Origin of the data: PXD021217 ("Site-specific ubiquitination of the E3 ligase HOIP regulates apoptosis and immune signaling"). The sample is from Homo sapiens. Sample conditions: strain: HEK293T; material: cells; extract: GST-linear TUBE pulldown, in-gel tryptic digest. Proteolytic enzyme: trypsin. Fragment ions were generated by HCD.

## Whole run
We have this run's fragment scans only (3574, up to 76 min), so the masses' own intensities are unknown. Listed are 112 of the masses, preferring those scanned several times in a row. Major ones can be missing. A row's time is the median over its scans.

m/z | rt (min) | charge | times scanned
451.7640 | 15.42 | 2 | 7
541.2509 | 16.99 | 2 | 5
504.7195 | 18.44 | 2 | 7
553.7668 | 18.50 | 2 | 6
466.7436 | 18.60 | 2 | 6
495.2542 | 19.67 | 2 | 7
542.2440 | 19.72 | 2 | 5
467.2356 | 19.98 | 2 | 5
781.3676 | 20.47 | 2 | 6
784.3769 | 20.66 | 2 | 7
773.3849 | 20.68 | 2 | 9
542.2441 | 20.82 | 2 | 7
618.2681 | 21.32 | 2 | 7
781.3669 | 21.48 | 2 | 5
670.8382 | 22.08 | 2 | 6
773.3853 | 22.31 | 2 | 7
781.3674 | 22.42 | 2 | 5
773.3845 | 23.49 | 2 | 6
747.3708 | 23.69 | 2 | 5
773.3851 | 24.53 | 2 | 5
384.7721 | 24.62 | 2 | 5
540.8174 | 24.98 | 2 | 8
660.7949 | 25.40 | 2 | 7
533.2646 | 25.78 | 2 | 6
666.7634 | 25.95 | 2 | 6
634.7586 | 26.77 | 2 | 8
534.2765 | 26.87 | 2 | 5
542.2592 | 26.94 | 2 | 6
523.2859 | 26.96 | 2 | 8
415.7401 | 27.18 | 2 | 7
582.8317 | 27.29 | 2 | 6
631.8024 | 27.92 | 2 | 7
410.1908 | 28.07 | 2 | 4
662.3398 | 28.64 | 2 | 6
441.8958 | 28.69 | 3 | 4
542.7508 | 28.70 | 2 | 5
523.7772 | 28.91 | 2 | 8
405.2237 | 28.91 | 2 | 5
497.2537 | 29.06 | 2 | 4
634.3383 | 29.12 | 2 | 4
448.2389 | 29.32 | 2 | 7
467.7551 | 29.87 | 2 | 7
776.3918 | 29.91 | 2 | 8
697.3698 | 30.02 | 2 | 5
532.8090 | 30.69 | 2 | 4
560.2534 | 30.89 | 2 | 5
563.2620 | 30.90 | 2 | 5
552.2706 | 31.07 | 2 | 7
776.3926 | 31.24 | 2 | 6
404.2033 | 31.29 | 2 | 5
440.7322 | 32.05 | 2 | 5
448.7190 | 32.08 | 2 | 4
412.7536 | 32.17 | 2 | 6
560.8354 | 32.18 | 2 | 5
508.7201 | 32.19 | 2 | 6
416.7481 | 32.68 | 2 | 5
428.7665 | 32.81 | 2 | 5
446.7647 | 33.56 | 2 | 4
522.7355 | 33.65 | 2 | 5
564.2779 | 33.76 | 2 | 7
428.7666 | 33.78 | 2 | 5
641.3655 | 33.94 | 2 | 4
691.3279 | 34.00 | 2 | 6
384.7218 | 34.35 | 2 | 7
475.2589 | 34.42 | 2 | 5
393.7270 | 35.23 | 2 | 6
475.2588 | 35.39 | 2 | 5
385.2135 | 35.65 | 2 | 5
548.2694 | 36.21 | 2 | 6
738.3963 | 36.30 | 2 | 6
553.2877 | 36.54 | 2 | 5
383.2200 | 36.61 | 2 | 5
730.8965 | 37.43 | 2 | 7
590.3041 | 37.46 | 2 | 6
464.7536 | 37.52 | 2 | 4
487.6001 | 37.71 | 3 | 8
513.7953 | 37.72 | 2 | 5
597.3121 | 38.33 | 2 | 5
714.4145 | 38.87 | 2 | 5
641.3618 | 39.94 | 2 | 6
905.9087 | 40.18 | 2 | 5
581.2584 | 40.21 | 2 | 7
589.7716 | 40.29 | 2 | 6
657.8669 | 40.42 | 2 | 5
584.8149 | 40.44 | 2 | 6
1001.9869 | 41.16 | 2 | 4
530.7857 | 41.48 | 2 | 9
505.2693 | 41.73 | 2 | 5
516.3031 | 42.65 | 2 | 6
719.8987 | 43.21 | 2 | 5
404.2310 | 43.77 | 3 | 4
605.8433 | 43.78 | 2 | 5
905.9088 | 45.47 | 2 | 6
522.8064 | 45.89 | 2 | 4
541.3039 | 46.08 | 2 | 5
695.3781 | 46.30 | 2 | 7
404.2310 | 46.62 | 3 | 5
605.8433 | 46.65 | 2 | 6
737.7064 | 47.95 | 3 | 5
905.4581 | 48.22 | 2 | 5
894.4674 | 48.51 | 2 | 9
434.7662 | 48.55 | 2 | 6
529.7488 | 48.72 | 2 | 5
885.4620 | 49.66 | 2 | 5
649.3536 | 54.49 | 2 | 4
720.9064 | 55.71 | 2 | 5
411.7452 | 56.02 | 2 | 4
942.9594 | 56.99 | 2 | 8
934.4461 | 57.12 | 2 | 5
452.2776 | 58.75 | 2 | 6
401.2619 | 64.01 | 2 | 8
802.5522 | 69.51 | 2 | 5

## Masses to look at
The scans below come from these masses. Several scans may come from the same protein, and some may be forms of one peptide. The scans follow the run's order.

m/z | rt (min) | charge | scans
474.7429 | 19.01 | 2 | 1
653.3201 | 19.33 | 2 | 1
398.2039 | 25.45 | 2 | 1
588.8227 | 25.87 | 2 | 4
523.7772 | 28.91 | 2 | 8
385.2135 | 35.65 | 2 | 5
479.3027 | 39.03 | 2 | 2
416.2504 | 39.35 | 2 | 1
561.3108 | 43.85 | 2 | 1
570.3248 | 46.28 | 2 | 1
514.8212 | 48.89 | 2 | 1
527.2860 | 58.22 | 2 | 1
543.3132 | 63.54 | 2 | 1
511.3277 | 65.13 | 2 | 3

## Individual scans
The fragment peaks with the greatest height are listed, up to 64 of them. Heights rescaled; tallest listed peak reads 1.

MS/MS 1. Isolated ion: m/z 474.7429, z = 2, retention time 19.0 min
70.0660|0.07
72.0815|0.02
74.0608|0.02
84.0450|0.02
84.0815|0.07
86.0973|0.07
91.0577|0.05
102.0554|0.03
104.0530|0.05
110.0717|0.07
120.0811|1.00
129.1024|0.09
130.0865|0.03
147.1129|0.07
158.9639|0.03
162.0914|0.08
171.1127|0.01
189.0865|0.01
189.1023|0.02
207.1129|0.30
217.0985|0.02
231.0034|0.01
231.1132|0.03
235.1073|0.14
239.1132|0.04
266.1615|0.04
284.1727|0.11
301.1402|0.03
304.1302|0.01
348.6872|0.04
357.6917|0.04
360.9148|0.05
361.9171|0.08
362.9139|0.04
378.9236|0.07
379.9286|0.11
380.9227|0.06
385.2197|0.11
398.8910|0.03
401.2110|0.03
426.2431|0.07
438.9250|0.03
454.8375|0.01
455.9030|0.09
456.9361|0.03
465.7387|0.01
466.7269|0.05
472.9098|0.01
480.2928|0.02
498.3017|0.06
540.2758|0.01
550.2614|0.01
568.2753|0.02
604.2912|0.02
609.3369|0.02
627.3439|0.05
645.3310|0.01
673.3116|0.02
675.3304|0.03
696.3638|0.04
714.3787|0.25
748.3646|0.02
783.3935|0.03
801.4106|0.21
Peaks accounted for:
* 147.1129 = y1 +K
* 284.1727 = y2 +H
* 385.2197 = y3 +T
* 498.3017 = y4 +I
* 627.3439 = y5 +E
* 714.3787 = y6 +S
* 357.6917 = y6^2
* 801.4106 = y7 +S
* 401.2110 = y7^2
* 235.1073 = b2 +FS
* 129.1024 = y1-H2O
* 130.0865 = y1-NH3
* 266.1615 = y2-H2O
* 480.2928 = y4-H2O
* 609.3369 = y5-H2O
* 696.3638 = y6-H2O
* 348.6872 = y6-H2O^2
* 783.3935 = y7-H2O
* 217.0985 = b2-H2O
* 304.1302 = b3-H2O
* 207.1129 = a2
* 465.7387 = p-H2O^2
* 239.1132 = int(TH)
* 74.0608 = T immonium
* 84.0450 = E-H2O immonium
* 84.0815 = K-NH3 immonium
* 86.0973 = L/I immonium
* 102.0554 = E immonium
* 110.0717 = H immonium
* 120.0811 = F immonium
First choice: FSSEITHK (0.99)
Protein: E3 ubiquitin-protein ligase UBR2 (UBR2, Q8IWV8)

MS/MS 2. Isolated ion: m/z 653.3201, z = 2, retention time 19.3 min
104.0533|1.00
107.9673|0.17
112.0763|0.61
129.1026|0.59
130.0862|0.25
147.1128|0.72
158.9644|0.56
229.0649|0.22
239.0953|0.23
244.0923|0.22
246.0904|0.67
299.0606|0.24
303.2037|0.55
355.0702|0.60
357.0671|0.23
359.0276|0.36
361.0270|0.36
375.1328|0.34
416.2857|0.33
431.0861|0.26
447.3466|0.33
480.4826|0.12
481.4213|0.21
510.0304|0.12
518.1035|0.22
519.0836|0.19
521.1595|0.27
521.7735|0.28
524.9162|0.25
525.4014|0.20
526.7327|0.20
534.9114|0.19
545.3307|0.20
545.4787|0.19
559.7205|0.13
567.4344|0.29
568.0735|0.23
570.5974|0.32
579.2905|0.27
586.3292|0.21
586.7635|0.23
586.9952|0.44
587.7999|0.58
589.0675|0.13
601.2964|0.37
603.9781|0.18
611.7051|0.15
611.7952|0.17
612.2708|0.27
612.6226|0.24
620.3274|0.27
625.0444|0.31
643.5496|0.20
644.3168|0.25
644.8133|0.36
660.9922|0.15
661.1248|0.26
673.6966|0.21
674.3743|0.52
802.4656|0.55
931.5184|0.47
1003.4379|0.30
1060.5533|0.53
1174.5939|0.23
Peaks accounted for:
* 147.1128 = y1 +K
* 303.2037 = y2 +K(fo)
* 416.2857 = y3 +L
* 545.3307 = y4 +E
* 674.3743 = y5 +E
* 802.4656 = y6 +K
* 1060.5533 = y8 +EE
* 1174.5939 = y9 +N
* 587.7999 = y9^2
* 246.0904 = b2 +MN
* 375.1328 = b3 +E
* 1003.4379 = b8
* 129.1026 = y1-H2O
* 130.0862 = y1-NH3
* 521.7735 = y8-H2O^2
* 579.2905 = y9-NH3^2
* 229.0649 = b2-NH3
* 644.3168 = p-H2O^2
* 644.8133 = p-NH3^2
* 244.0923 = int(NE)
* 104.0533 = M immonium
First choice: MNEEKEELK(fo)K (0.90)
Protein: TNFAIP3-interacting protein 1 (TNIP1, Q15025)

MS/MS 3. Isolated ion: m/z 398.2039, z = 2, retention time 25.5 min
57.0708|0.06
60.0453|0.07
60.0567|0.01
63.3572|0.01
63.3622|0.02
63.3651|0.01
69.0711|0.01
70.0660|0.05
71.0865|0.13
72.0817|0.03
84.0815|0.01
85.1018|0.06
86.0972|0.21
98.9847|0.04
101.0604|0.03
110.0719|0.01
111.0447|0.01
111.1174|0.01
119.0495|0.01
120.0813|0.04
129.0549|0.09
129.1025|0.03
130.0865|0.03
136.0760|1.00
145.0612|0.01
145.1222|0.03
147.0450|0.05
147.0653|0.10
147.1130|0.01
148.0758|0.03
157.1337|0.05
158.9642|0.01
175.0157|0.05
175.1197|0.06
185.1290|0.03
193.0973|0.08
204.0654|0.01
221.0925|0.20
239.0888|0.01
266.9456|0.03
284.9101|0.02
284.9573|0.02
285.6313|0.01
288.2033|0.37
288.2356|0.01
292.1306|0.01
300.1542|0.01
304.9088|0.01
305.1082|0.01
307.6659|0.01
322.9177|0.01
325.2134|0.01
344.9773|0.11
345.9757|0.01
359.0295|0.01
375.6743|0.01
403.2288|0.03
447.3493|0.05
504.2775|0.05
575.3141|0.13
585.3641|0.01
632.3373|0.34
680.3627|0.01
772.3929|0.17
Peaks accounted for:
* 175.1197 = y1 +R
* 288.2033 = y2 +L
* 403.2288 = y3 +D
* 504.2775 = y4 +T
* 575.3141 = y5 +A
* 632.3373 = y6 +G
* 221.0925 = b2 +YG
* 292.1306 = b3 +A
* 307.6659 = y6-H2O^2
* 193.0973 = a2
* 86.0972 = L/I immonium
* 136.0760 = Y immonium
First choice: YGATDLR (0.99)
Protein: Kinesin-like protein KIF1A (KIF1A, Q12756)

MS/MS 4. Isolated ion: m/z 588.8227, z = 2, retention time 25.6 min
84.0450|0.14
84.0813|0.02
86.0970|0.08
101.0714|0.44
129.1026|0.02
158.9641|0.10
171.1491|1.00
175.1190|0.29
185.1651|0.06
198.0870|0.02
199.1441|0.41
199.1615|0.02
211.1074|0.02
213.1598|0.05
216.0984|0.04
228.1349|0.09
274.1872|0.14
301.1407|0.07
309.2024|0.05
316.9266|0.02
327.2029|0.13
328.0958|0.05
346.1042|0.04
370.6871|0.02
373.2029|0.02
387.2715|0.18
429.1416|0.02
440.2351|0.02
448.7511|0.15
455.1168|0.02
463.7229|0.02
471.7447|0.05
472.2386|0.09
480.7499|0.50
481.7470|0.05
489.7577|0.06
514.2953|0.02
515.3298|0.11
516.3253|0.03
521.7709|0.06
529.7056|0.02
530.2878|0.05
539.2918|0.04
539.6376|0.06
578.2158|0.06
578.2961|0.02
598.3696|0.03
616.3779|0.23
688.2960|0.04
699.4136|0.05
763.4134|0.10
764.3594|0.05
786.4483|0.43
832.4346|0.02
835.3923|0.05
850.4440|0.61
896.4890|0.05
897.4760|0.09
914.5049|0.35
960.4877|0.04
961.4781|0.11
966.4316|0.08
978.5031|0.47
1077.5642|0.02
Peaks accounted for:
* 175.1190 = y1 +R
* 274.1872 = y2 +V
* 387.2715 = y3 +L
* 515.3298 = y4 +Q
* 616.3779 = y5 +T
* 763.4134 = y6 +M(ox)
* 850.4440 = y7 +S
* 978.5031 = y8 +Q
* 489.7577 = y8^2
* 1077.5642 = y9 +V
* 539.2918 = y9^2
* 199.1441 = b2 +VV
* 327.2029 = b3 +Q
* 598.3696 = y5-H2O
* 699.4136 = y6-CH4SO
* 373.2029 = y6-H2O^2
* 786.4483 = y7-CH4SO
* 832.4346 = y7-H2O
* 914.5049 = y8-CH4SO
* 960.4877 = y8-H2O
* 961.4781 = y8-NH3
* 480.7499 = y8-H2O^2
* 530.2878 = y9-H2O^2
* 171.1491 = a2
* 185.1651 = int(LV-CO)
* 198.0870 = int(QS-H2O)
* 213.1598 = int(LV)
* 216.0984 = int(QS)
* 228.1349 = int(VQ)
* 84.0450 = Q-NH3 immonium
* 86.0970 = L/I immonium
* 101.0714 = Q immonium
First choice: VVQSM(ox)TQLVR (0.99)
Protein: (E3-independent) E2 ubiquitin-conjugating enzyme (UBE2O, Q9C0C9)

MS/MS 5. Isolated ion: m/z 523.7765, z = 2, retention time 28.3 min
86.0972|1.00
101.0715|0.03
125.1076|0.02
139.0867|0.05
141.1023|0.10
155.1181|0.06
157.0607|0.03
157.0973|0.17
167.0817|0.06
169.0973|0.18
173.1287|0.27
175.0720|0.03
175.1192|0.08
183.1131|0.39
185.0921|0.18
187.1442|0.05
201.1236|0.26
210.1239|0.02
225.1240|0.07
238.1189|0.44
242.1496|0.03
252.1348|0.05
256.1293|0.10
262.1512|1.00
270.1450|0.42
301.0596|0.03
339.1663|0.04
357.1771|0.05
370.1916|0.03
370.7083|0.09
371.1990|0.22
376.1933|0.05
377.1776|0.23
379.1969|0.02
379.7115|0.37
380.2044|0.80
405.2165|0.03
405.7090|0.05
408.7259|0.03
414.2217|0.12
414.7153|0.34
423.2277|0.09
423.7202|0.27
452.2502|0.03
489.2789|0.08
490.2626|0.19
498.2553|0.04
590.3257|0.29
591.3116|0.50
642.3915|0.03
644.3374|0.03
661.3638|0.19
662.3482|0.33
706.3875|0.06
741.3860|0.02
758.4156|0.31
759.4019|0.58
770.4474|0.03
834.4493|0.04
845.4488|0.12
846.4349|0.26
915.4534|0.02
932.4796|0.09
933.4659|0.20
Peaks accounted for: no assignments
First choice: unknown
Seems to contain ions of: LSSPATLNSR (2+, m/z 523.29): y1 175.1192, b2 201.1236, y2 262.1512, y3 376.1933, y4 489.2789, y5 590.3257, y6 661.3638, y7 758.4156, y8 845.4488, y9 932.4796

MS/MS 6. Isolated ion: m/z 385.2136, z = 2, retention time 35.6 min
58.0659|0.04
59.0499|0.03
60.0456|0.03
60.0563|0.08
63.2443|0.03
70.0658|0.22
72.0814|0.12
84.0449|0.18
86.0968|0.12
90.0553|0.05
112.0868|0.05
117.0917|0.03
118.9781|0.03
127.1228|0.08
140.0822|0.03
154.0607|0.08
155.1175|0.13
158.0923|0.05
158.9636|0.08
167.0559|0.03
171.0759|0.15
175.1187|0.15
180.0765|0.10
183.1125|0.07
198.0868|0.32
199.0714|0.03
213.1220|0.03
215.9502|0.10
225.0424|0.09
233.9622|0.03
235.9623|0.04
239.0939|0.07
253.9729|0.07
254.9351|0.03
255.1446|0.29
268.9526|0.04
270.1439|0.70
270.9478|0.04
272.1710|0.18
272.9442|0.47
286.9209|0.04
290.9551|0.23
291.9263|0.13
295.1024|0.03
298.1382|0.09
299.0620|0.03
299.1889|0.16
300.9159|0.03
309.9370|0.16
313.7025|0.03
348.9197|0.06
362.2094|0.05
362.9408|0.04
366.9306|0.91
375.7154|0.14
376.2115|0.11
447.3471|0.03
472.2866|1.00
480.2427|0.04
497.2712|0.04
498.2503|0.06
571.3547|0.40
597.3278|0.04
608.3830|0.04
Peaks accounted for:
* 175.1187 = y1 +R
* 272.1710 = y2 +P
* 472.2866 = y4 +SI
* 298.1382 = b3 +APQ(deam)
* 498.2503 = b5 +SI
* 158.0923 = y1-NH3
* 255.1446 = y2-NH3
* 480.2427 = b5-H2O
* 270.1439 = a3
* 376.2115 = p-H2O^2
* 70.0658 = P immonium
* 86.0968 = L/I immonium
* 112.0868 = R-NH3 immonium
First choice: APQ(deam)SIPR (0.75)
Protein: Autophagy-related protein 9A (ATG9A, Q7Z3C6), if the peptide is right

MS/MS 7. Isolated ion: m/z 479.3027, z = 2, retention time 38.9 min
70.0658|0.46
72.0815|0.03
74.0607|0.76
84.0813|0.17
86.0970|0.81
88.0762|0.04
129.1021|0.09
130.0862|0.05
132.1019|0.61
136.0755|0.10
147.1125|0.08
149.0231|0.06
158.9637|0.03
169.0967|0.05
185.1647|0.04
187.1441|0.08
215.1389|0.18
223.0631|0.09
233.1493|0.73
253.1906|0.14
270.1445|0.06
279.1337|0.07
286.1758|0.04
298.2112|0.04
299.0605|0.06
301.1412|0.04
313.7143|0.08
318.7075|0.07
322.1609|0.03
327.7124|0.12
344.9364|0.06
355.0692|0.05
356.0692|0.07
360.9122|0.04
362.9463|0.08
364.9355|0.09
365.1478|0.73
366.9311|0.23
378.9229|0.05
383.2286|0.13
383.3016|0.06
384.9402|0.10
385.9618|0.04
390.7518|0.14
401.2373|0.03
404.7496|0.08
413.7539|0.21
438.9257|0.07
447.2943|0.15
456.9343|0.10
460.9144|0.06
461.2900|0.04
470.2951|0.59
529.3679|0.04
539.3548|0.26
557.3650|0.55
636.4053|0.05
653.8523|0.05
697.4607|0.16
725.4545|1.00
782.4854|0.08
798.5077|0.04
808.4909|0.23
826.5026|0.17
Peaks accounted for: no assignments
First choice: unknown

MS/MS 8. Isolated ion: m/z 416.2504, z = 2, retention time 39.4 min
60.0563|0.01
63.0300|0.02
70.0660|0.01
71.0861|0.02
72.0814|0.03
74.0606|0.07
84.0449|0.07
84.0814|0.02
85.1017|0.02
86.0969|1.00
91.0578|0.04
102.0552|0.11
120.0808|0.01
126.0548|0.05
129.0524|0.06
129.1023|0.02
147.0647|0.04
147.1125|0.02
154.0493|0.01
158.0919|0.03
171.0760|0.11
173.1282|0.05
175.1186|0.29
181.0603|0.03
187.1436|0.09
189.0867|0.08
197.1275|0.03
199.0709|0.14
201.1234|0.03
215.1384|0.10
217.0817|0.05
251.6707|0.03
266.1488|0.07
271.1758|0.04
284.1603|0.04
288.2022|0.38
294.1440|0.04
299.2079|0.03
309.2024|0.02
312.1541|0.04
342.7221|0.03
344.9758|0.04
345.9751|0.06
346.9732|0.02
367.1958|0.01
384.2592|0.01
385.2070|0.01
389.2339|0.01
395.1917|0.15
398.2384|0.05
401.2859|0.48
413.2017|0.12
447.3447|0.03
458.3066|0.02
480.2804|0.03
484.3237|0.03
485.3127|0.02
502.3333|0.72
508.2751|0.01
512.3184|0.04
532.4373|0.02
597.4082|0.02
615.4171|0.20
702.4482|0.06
Peaks accounted for:
* 175.1186 = y1 +R
* 288.2022 = y2 +L
* 401.2859 = y3 +L
* 502.3333 = y4 +T
* 251.6707 = y4^2
* 615.4171 = y5 +L
* 702.4482 = y6 +S
* 217.0817 = b2 +ES
* 158.0919 = y1-NH3
* 271.1758 = y2-NH3
* 384.2592 = y3-NH3
* 484.3237 = y4-H2O
* 597.4082 = y5-H2O
* 299.2079 = y5-H2O^2
* 342.7221 = y6-H2O^2
* 199.0709 = b2-H2O
* 312.1541 = b3-H2O
* 413.2017 = b4-H2O
* 102.0552 = a1
* 189.0867 = a2
* 173.1282 = int(SL-CO)
* 187.1436 = int(LT-CO)
* 197.1275 = int(LT-H2O)
* 201.1234 = int(SL)
* 215.1384 = int(LT)
* 74.0606 = T immonium
* 84.0449 = E-H2O immonium
* 86.0969 = L/I immonium
First choice: ESLTLLR (0.99)
Protein: Ubiquitin thioesterase otulin (OTULIN, Q96BN8)

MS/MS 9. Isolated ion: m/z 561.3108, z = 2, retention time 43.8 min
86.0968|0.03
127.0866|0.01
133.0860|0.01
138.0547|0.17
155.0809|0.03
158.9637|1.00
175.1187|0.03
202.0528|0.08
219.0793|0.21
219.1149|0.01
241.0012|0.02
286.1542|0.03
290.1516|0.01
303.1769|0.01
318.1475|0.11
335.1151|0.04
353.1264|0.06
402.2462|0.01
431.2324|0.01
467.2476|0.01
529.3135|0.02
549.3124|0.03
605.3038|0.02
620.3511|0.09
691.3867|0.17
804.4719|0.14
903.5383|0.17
Peaks accounted for:
* 175.1187 = y1 +R
* 303.1769 = y2 +Q
* 402.2462 = y3 +V
* 549.3124 = y4 +F
* 620.3511 = y5 +A
* 691.3867 = y6 +A
* 804.4719 = y7 +L
* 903.5383 = y8 +V
* 219.0793 = b2 +AM(ox)
* 318.1475 = b3 +V
* 431.2324 = b4 +L
* 286.1542 = y2-NH3
* 155.0809 = b2-CH4SO
* 290.1516 = a3
* 529.3135 = p-CH4SO^2
* 86.0968 = L/I immonium
First choice: AM(ox)VLAAFVQR (0.99)
Protein: E3 ubiquitin-protein ligase UBR2 (UBR2, Q8IWV8)

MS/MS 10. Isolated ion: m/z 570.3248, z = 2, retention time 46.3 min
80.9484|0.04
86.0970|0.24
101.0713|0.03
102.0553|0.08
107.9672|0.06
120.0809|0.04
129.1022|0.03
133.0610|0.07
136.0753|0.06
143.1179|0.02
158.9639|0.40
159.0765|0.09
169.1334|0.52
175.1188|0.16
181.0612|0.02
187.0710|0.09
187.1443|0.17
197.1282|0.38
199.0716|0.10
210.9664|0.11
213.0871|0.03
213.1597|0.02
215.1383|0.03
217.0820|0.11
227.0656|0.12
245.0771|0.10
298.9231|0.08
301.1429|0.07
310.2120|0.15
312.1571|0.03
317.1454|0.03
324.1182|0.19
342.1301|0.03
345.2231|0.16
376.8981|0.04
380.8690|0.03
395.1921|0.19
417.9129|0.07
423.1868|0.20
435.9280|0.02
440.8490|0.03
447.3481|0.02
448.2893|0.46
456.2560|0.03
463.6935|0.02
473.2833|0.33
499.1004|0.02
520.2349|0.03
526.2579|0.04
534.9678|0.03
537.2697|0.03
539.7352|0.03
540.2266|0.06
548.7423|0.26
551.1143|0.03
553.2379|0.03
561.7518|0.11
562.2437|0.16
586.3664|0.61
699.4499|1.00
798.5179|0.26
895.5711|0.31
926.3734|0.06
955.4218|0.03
Peaks accounted for:
* 175.1188 = y1 +R
* 345.2231 = y3 +GI
* 473.2833 = y4 +Q
* 586.3664 = y5 +L
* 699.4499 = y6 +L
* 798.5179 = y7 +V
* 895.5711 = y8 +P
* 448.2893 = y8^2
* 245.0771 = b2 +ED
* 342.1301 = b3 +P
* 456.2560 = y4-NH3
* 227.0656 = b2-H2O
* 324.1182 = b3-H2O
* 423.1868 = b4-H2O
* 102.0553 = a1
* 217.0820 = a2
* 169.1334 = int(PV-CO)
* 197.1282 = int(PV)
* 213.0871 = int(DP)
* 213.1597 = int(VL)
* 310.2120 = int(PVL)
* 312.1571 = int(DPV)
* 86.0970 = L/I immonium
* 101.0713 = Q immonium
First choice: EDPVLLQGIR (0.99)
Protein: Lysine-specific demethylase 3B (KDM3B, Q7LBC6)

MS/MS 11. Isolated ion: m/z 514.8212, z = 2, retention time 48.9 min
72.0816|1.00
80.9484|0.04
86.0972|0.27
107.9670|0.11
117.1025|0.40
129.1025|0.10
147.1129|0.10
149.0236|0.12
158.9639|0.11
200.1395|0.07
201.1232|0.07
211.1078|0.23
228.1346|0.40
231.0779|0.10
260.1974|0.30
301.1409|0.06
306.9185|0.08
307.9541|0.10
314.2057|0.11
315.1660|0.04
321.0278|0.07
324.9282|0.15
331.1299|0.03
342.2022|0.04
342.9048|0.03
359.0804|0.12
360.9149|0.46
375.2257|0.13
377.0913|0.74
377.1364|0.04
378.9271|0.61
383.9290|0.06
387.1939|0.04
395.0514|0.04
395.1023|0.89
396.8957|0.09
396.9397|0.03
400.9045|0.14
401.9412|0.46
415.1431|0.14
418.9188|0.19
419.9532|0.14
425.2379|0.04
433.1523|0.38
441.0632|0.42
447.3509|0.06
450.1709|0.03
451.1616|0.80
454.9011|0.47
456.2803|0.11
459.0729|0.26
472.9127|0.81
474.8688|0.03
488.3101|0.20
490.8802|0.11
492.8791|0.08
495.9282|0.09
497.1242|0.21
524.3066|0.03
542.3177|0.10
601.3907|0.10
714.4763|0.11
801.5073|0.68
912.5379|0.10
Peaks accounted for:
* 147.1129 = y1 +K
* 260.1974 = y2 +L
* 375.2257 = y3 +D
* 488.3101 = y4 +L
* 601.3907 = y5 +I
* 714.4763 = y6 +L
* 801.5073 = y7 +S
* 228.1346 = b2 +VQ
* 315.1660 = b3 +S
* 129.1025 = y1-H2O
* 912.5379 = y8-NH3
* 456.2803 = y8-H2O^2
* 211.1078 = b2-NH3
* 524.3066 = b5-NH3
* 200.1395 = a2
* 314.2057 = int(SLI)
* 342.2022 = int(ILD)
* 72.0816 = V immonium
* 86.0972 = L/I immonium
First choice: VQSLILDLK (0.99)
Protein: E3 ubiquitin-protein ligase UBR2 (UBR2, Q8IWV8)

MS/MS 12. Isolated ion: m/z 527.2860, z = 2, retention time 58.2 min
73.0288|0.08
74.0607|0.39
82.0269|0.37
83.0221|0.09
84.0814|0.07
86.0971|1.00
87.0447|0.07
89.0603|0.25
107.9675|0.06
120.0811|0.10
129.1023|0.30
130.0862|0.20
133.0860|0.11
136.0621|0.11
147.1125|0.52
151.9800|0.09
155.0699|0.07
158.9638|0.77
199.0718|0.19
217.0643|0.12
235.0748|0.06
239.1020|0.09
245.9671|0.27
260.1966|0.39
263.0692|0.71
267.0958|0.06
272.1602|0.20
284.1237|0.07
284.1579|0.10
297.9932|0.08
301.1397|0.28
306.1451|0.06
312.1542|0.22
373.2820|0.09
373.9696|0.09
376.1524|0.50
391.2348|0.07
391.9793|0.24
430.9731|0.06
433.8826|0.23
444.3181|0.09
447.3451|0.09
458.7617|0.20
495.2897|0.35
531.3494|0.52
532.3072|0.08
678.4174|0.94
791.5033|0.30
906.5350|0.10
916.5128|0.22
Peaks accounted for:
* 147.1125 = y1 +K
* 260.1966 = y2 +I
* 373.2820 = y3 +L
* 444.3181 = y4 +A
* 531.3494 = y5 +S
* 678.4174 = y6 +F
* 791.5033 = y7 +L
* 906.5350 = y8 +D
* 263.0692 = b2 +M(ox)D
* 376.1524 = b3 +L
* 129.1023 = y1-H2O
* 130.0862 = y1-NH3
* 199.0718 = b2-CH4SO
* 312.1542 = b3-CH4SO
* 235.0748 = a2
* 495.2897 = p-CH4SO^2
* 272.1602 = int(SAL)
* 306.1451 = int(FSA)
* 84.0814 = K-NH3 immonium
* 86.0971 = L/I immonium
* 120.0811 = F immonium
First choice: M(ox)DLFSALIK (0.99)
Protein: (E3-independent) E2 ubiquitin-conjugating enzyme (UBE2O, Q9C0C9)

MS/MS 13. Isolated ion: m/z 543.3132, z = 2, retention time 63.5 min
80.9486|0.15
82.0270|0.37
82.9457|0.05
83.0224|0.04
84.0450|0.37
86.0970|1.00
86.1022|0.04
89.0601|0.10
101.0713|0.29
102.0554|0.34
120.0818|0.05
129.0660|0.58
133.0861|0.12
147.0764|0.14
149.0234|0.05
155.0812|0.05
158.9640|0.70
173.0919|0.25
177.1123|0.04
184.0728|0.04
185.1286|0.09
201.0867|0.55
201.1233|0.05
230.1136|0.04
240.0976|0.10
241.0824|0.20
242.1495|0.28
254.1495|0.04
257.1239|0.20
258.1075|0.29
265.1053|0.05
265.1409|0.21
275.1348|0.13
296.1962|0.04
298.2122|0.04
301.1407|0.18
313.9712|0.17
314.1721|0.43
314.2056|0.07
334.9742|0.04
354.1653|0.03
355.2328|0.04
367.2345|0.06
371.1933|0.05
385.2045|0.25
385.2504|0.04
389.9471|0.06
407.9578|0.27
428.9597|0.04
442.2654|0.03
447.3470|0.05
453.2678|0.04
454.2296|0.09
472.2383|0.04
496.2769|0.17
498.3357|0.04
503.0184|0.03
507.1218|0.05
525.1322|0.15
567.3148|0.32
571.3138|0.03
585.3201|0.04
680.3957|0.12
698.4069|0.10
Peaks accounted for: no assignments
First choice: unassigned

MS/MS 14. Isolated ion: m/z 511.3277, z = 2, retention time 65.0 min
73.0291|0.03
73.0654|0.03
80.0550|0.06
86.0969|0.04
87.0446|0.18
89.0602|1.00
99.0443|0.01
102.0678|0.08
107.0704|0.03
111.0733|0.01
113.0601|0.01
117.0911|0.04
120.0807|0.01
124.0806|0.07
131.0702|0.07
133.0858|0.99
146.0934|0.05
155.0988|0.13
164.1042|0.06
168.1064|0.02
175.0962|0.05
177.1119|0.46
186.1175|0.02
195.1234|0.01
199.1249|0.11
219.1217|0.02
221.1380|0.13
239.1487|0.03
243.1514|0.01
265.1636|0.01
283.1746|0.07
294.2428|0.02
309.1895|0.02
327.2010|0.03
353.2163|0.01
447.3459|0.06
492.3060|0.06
Peaks accounted for: no assignments
First choice: no reliable match

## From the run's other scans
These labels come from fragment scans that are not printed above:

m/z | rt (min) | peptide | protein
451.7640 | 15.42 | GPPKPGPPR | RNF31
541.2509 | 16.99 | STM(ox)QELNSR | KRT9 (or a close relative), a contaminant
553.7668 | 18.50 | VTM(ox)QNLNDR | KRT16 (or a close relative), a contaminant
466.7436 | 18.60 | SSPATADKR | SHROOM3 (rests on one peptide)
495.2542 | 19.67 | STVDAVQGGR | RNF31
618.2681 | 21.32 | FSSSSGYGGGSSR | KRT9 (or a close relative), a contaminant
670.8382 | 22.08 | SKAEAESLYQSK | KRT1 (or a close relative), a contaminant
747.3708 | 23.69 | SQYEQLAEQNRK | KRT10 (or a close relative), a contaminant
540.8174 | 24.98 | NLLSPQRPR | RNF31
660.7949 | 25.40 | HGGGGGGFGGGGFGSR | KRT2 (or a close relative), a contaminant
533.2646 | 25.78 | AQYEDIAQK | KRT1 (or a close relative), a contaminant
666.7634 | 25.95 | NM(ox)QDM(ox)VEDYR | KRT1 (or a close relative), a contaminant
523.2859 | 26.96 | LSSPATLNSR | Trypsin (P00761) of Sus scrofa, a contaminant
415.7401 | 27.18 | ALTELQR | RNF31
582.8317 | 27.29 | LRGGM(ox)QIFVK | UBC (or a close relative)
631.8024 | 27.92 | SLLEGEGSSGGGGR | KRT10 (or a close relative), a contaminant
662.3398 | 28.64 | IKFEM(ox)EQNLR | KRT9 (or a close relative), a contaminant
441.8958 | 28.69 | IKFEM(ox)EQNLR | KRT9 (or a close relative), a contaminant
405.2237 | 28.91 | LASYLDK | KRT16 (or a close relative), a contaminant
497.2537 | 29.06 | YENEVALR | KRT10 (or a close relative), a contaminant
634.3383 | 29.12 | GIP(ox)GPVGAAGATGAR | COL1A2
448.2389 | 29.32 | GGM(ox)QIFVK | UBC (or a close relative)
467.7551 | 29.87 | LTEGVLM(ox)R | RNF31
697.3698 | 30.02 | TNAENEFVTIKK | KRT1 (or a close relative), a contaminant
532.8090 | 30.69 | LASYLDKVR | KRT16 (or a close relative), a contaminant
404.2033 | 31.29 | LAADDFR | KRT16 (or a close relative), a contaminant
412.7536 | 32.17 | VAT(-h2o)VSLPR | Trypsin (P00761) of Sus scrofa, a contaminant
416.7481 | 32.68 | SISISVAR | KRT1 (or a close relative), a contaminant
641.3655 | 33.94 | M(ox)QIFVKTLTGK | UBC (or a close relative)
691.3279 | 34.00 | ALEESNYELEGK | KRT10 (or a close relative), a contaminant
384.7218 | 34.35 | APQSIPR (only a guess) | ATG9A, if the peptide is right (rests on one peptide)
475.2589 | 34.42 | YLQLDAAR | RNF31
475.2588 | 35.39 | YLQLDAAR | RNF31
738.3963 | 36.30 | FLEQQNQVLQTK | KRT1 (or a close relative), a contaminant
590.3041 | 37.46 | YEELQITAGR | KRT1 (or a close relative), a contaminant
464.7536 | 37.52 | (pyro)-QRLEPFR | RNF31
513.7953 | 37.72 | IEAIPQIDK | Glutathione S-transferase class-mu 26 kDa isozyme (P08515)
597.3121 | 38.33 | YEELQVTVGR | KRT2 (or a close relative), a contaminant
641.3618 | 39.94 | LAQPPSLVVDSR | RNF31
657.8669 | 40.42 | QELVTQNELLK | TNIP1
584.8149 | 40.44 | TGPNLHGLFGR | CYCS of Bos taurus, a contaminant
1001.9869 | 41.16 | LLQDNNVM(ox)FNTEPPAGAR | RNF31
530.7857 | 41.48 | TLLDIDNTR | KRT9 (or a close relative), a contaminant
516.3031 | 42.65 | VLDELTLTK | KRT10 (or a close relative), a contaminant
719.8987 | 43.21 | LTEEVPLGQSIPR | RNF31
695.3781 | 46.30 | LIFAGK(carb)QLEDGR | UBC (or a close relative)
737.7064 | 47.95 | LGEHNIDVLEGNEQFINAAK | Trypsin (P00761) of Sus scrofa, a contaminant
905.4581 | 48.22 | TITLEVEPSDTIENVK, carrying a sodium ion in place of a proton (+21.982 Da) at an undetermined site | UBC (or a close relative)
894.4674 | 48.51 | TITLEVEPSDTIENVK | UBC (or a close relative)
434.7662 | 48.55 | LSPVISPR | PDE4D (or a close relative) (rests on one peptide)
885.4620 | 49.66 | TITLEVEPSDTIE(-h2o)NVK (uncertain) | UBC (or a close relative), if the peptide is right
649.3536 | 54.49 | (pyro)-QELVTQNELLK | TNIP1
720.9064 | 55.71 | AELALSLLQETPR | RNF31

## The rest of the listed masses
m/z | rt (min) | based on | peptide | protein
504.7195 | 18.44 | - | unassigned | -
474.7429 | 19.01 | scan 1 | FSSEITHK | UBR2
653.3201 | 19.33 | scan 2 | MNEEKEELK(fo)K | TNIP1
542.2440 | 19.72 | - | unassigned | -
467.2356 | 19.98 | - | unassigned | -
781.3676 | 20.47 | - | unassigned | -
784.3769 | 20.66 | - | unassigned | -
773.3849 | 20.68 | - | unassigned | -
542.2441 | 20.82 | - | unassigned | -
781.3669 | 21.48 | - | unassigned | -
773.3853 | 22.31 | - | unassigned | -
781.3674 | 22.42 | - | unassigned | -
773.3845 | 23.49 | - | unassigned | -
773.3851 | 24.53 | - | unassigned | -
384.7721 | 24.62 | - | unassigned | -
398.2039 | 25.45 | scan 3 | YGATDLR | KIF1A
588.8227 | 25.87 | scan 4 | VVQSM(ox)TQLVR | UBE2O
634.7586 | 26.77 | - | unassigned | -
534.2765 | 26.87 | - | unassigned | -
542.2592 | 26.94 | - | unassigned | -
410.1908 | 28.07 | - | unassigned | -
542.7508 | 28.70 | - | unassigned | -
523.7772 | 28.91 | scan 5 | unassigned | -
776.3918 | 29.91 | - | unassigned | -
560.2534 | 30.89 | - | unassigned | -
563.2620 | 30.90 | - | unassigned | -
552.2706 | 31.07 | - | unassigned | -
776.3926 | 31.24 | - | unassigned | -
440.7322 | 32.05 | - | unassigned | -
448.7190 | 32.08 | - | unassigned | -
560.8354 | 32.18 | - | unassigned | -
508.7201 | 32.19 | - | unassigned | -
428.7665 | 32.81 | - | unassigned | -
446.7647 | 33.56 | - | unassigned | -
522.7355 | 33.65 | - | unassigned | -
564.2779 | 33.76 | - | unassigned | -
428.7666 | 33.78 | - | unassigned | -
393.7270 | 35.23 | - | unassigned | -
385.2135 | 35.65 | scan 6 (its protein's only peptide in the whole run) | APQ(deam)SIPR (uncertain) | ATG9A, if the peptide is right (rests on one peptide)
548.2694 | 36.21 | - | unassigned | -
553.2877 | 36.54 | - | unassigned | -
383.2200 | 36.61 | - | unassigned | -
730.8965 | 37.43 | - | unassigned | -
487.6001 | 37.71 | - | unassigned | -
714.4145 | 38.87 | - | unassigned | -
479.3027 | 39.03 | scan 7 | unassigned | -
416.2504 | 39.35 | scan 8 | ESLTLLR | OTULIN
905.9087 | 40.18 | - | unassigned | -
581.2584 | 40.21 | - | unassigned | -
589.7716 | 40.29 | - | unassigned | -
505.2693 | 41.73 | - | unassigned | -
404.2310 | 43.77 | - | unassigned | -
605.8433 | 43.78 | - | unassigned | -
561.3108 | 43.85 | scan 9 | AM(ox)VLAAFVQR | UBR2
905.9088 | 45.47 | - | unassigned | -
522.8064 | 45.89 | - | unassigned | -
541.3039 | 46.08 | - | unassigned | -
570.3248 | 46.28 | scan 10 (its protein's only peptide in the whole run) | EDPVLLQGIR | KDM3B (rests on one peptide)
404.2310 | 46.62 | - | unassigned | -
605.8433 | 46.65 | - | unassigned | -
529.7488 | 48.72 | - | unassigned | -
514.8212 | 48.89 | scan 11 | VQSLILDLK | UBR2
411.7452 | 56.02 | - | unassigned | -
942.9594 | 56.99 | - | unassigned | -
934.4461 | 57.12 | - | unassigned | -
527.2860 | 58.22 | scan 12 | M(ox)DLFSALIK | UBE2O
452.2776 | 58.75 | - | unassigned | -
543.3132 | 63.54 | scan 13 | unassigned | -
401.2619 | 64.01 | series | probably a PEG-type polymer or detergent, one of a series with steps of C2H4O | -
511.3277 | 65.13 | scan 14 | probably a PEG-type polymer or detergent, one of a series with steps of C2H4O | -
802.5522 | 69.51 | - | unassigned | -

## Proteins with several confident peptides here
- Scans 1, 9 and 11: 3 peptides of E3 ubiquitin-protein ligase UBR2 (UBR2, Q8IWV8). These scans cover residues 474-482, 733-740 and 1123-1132 of its 1755 residues.
- Scans 4 and 12: 2 peptides of (E3-independent) E2 ubiquitin-conjugating enzyme (UBE2O, Q9C0C9). These scans cover residues 982-990 and 1108-1117 of its 1292 residues.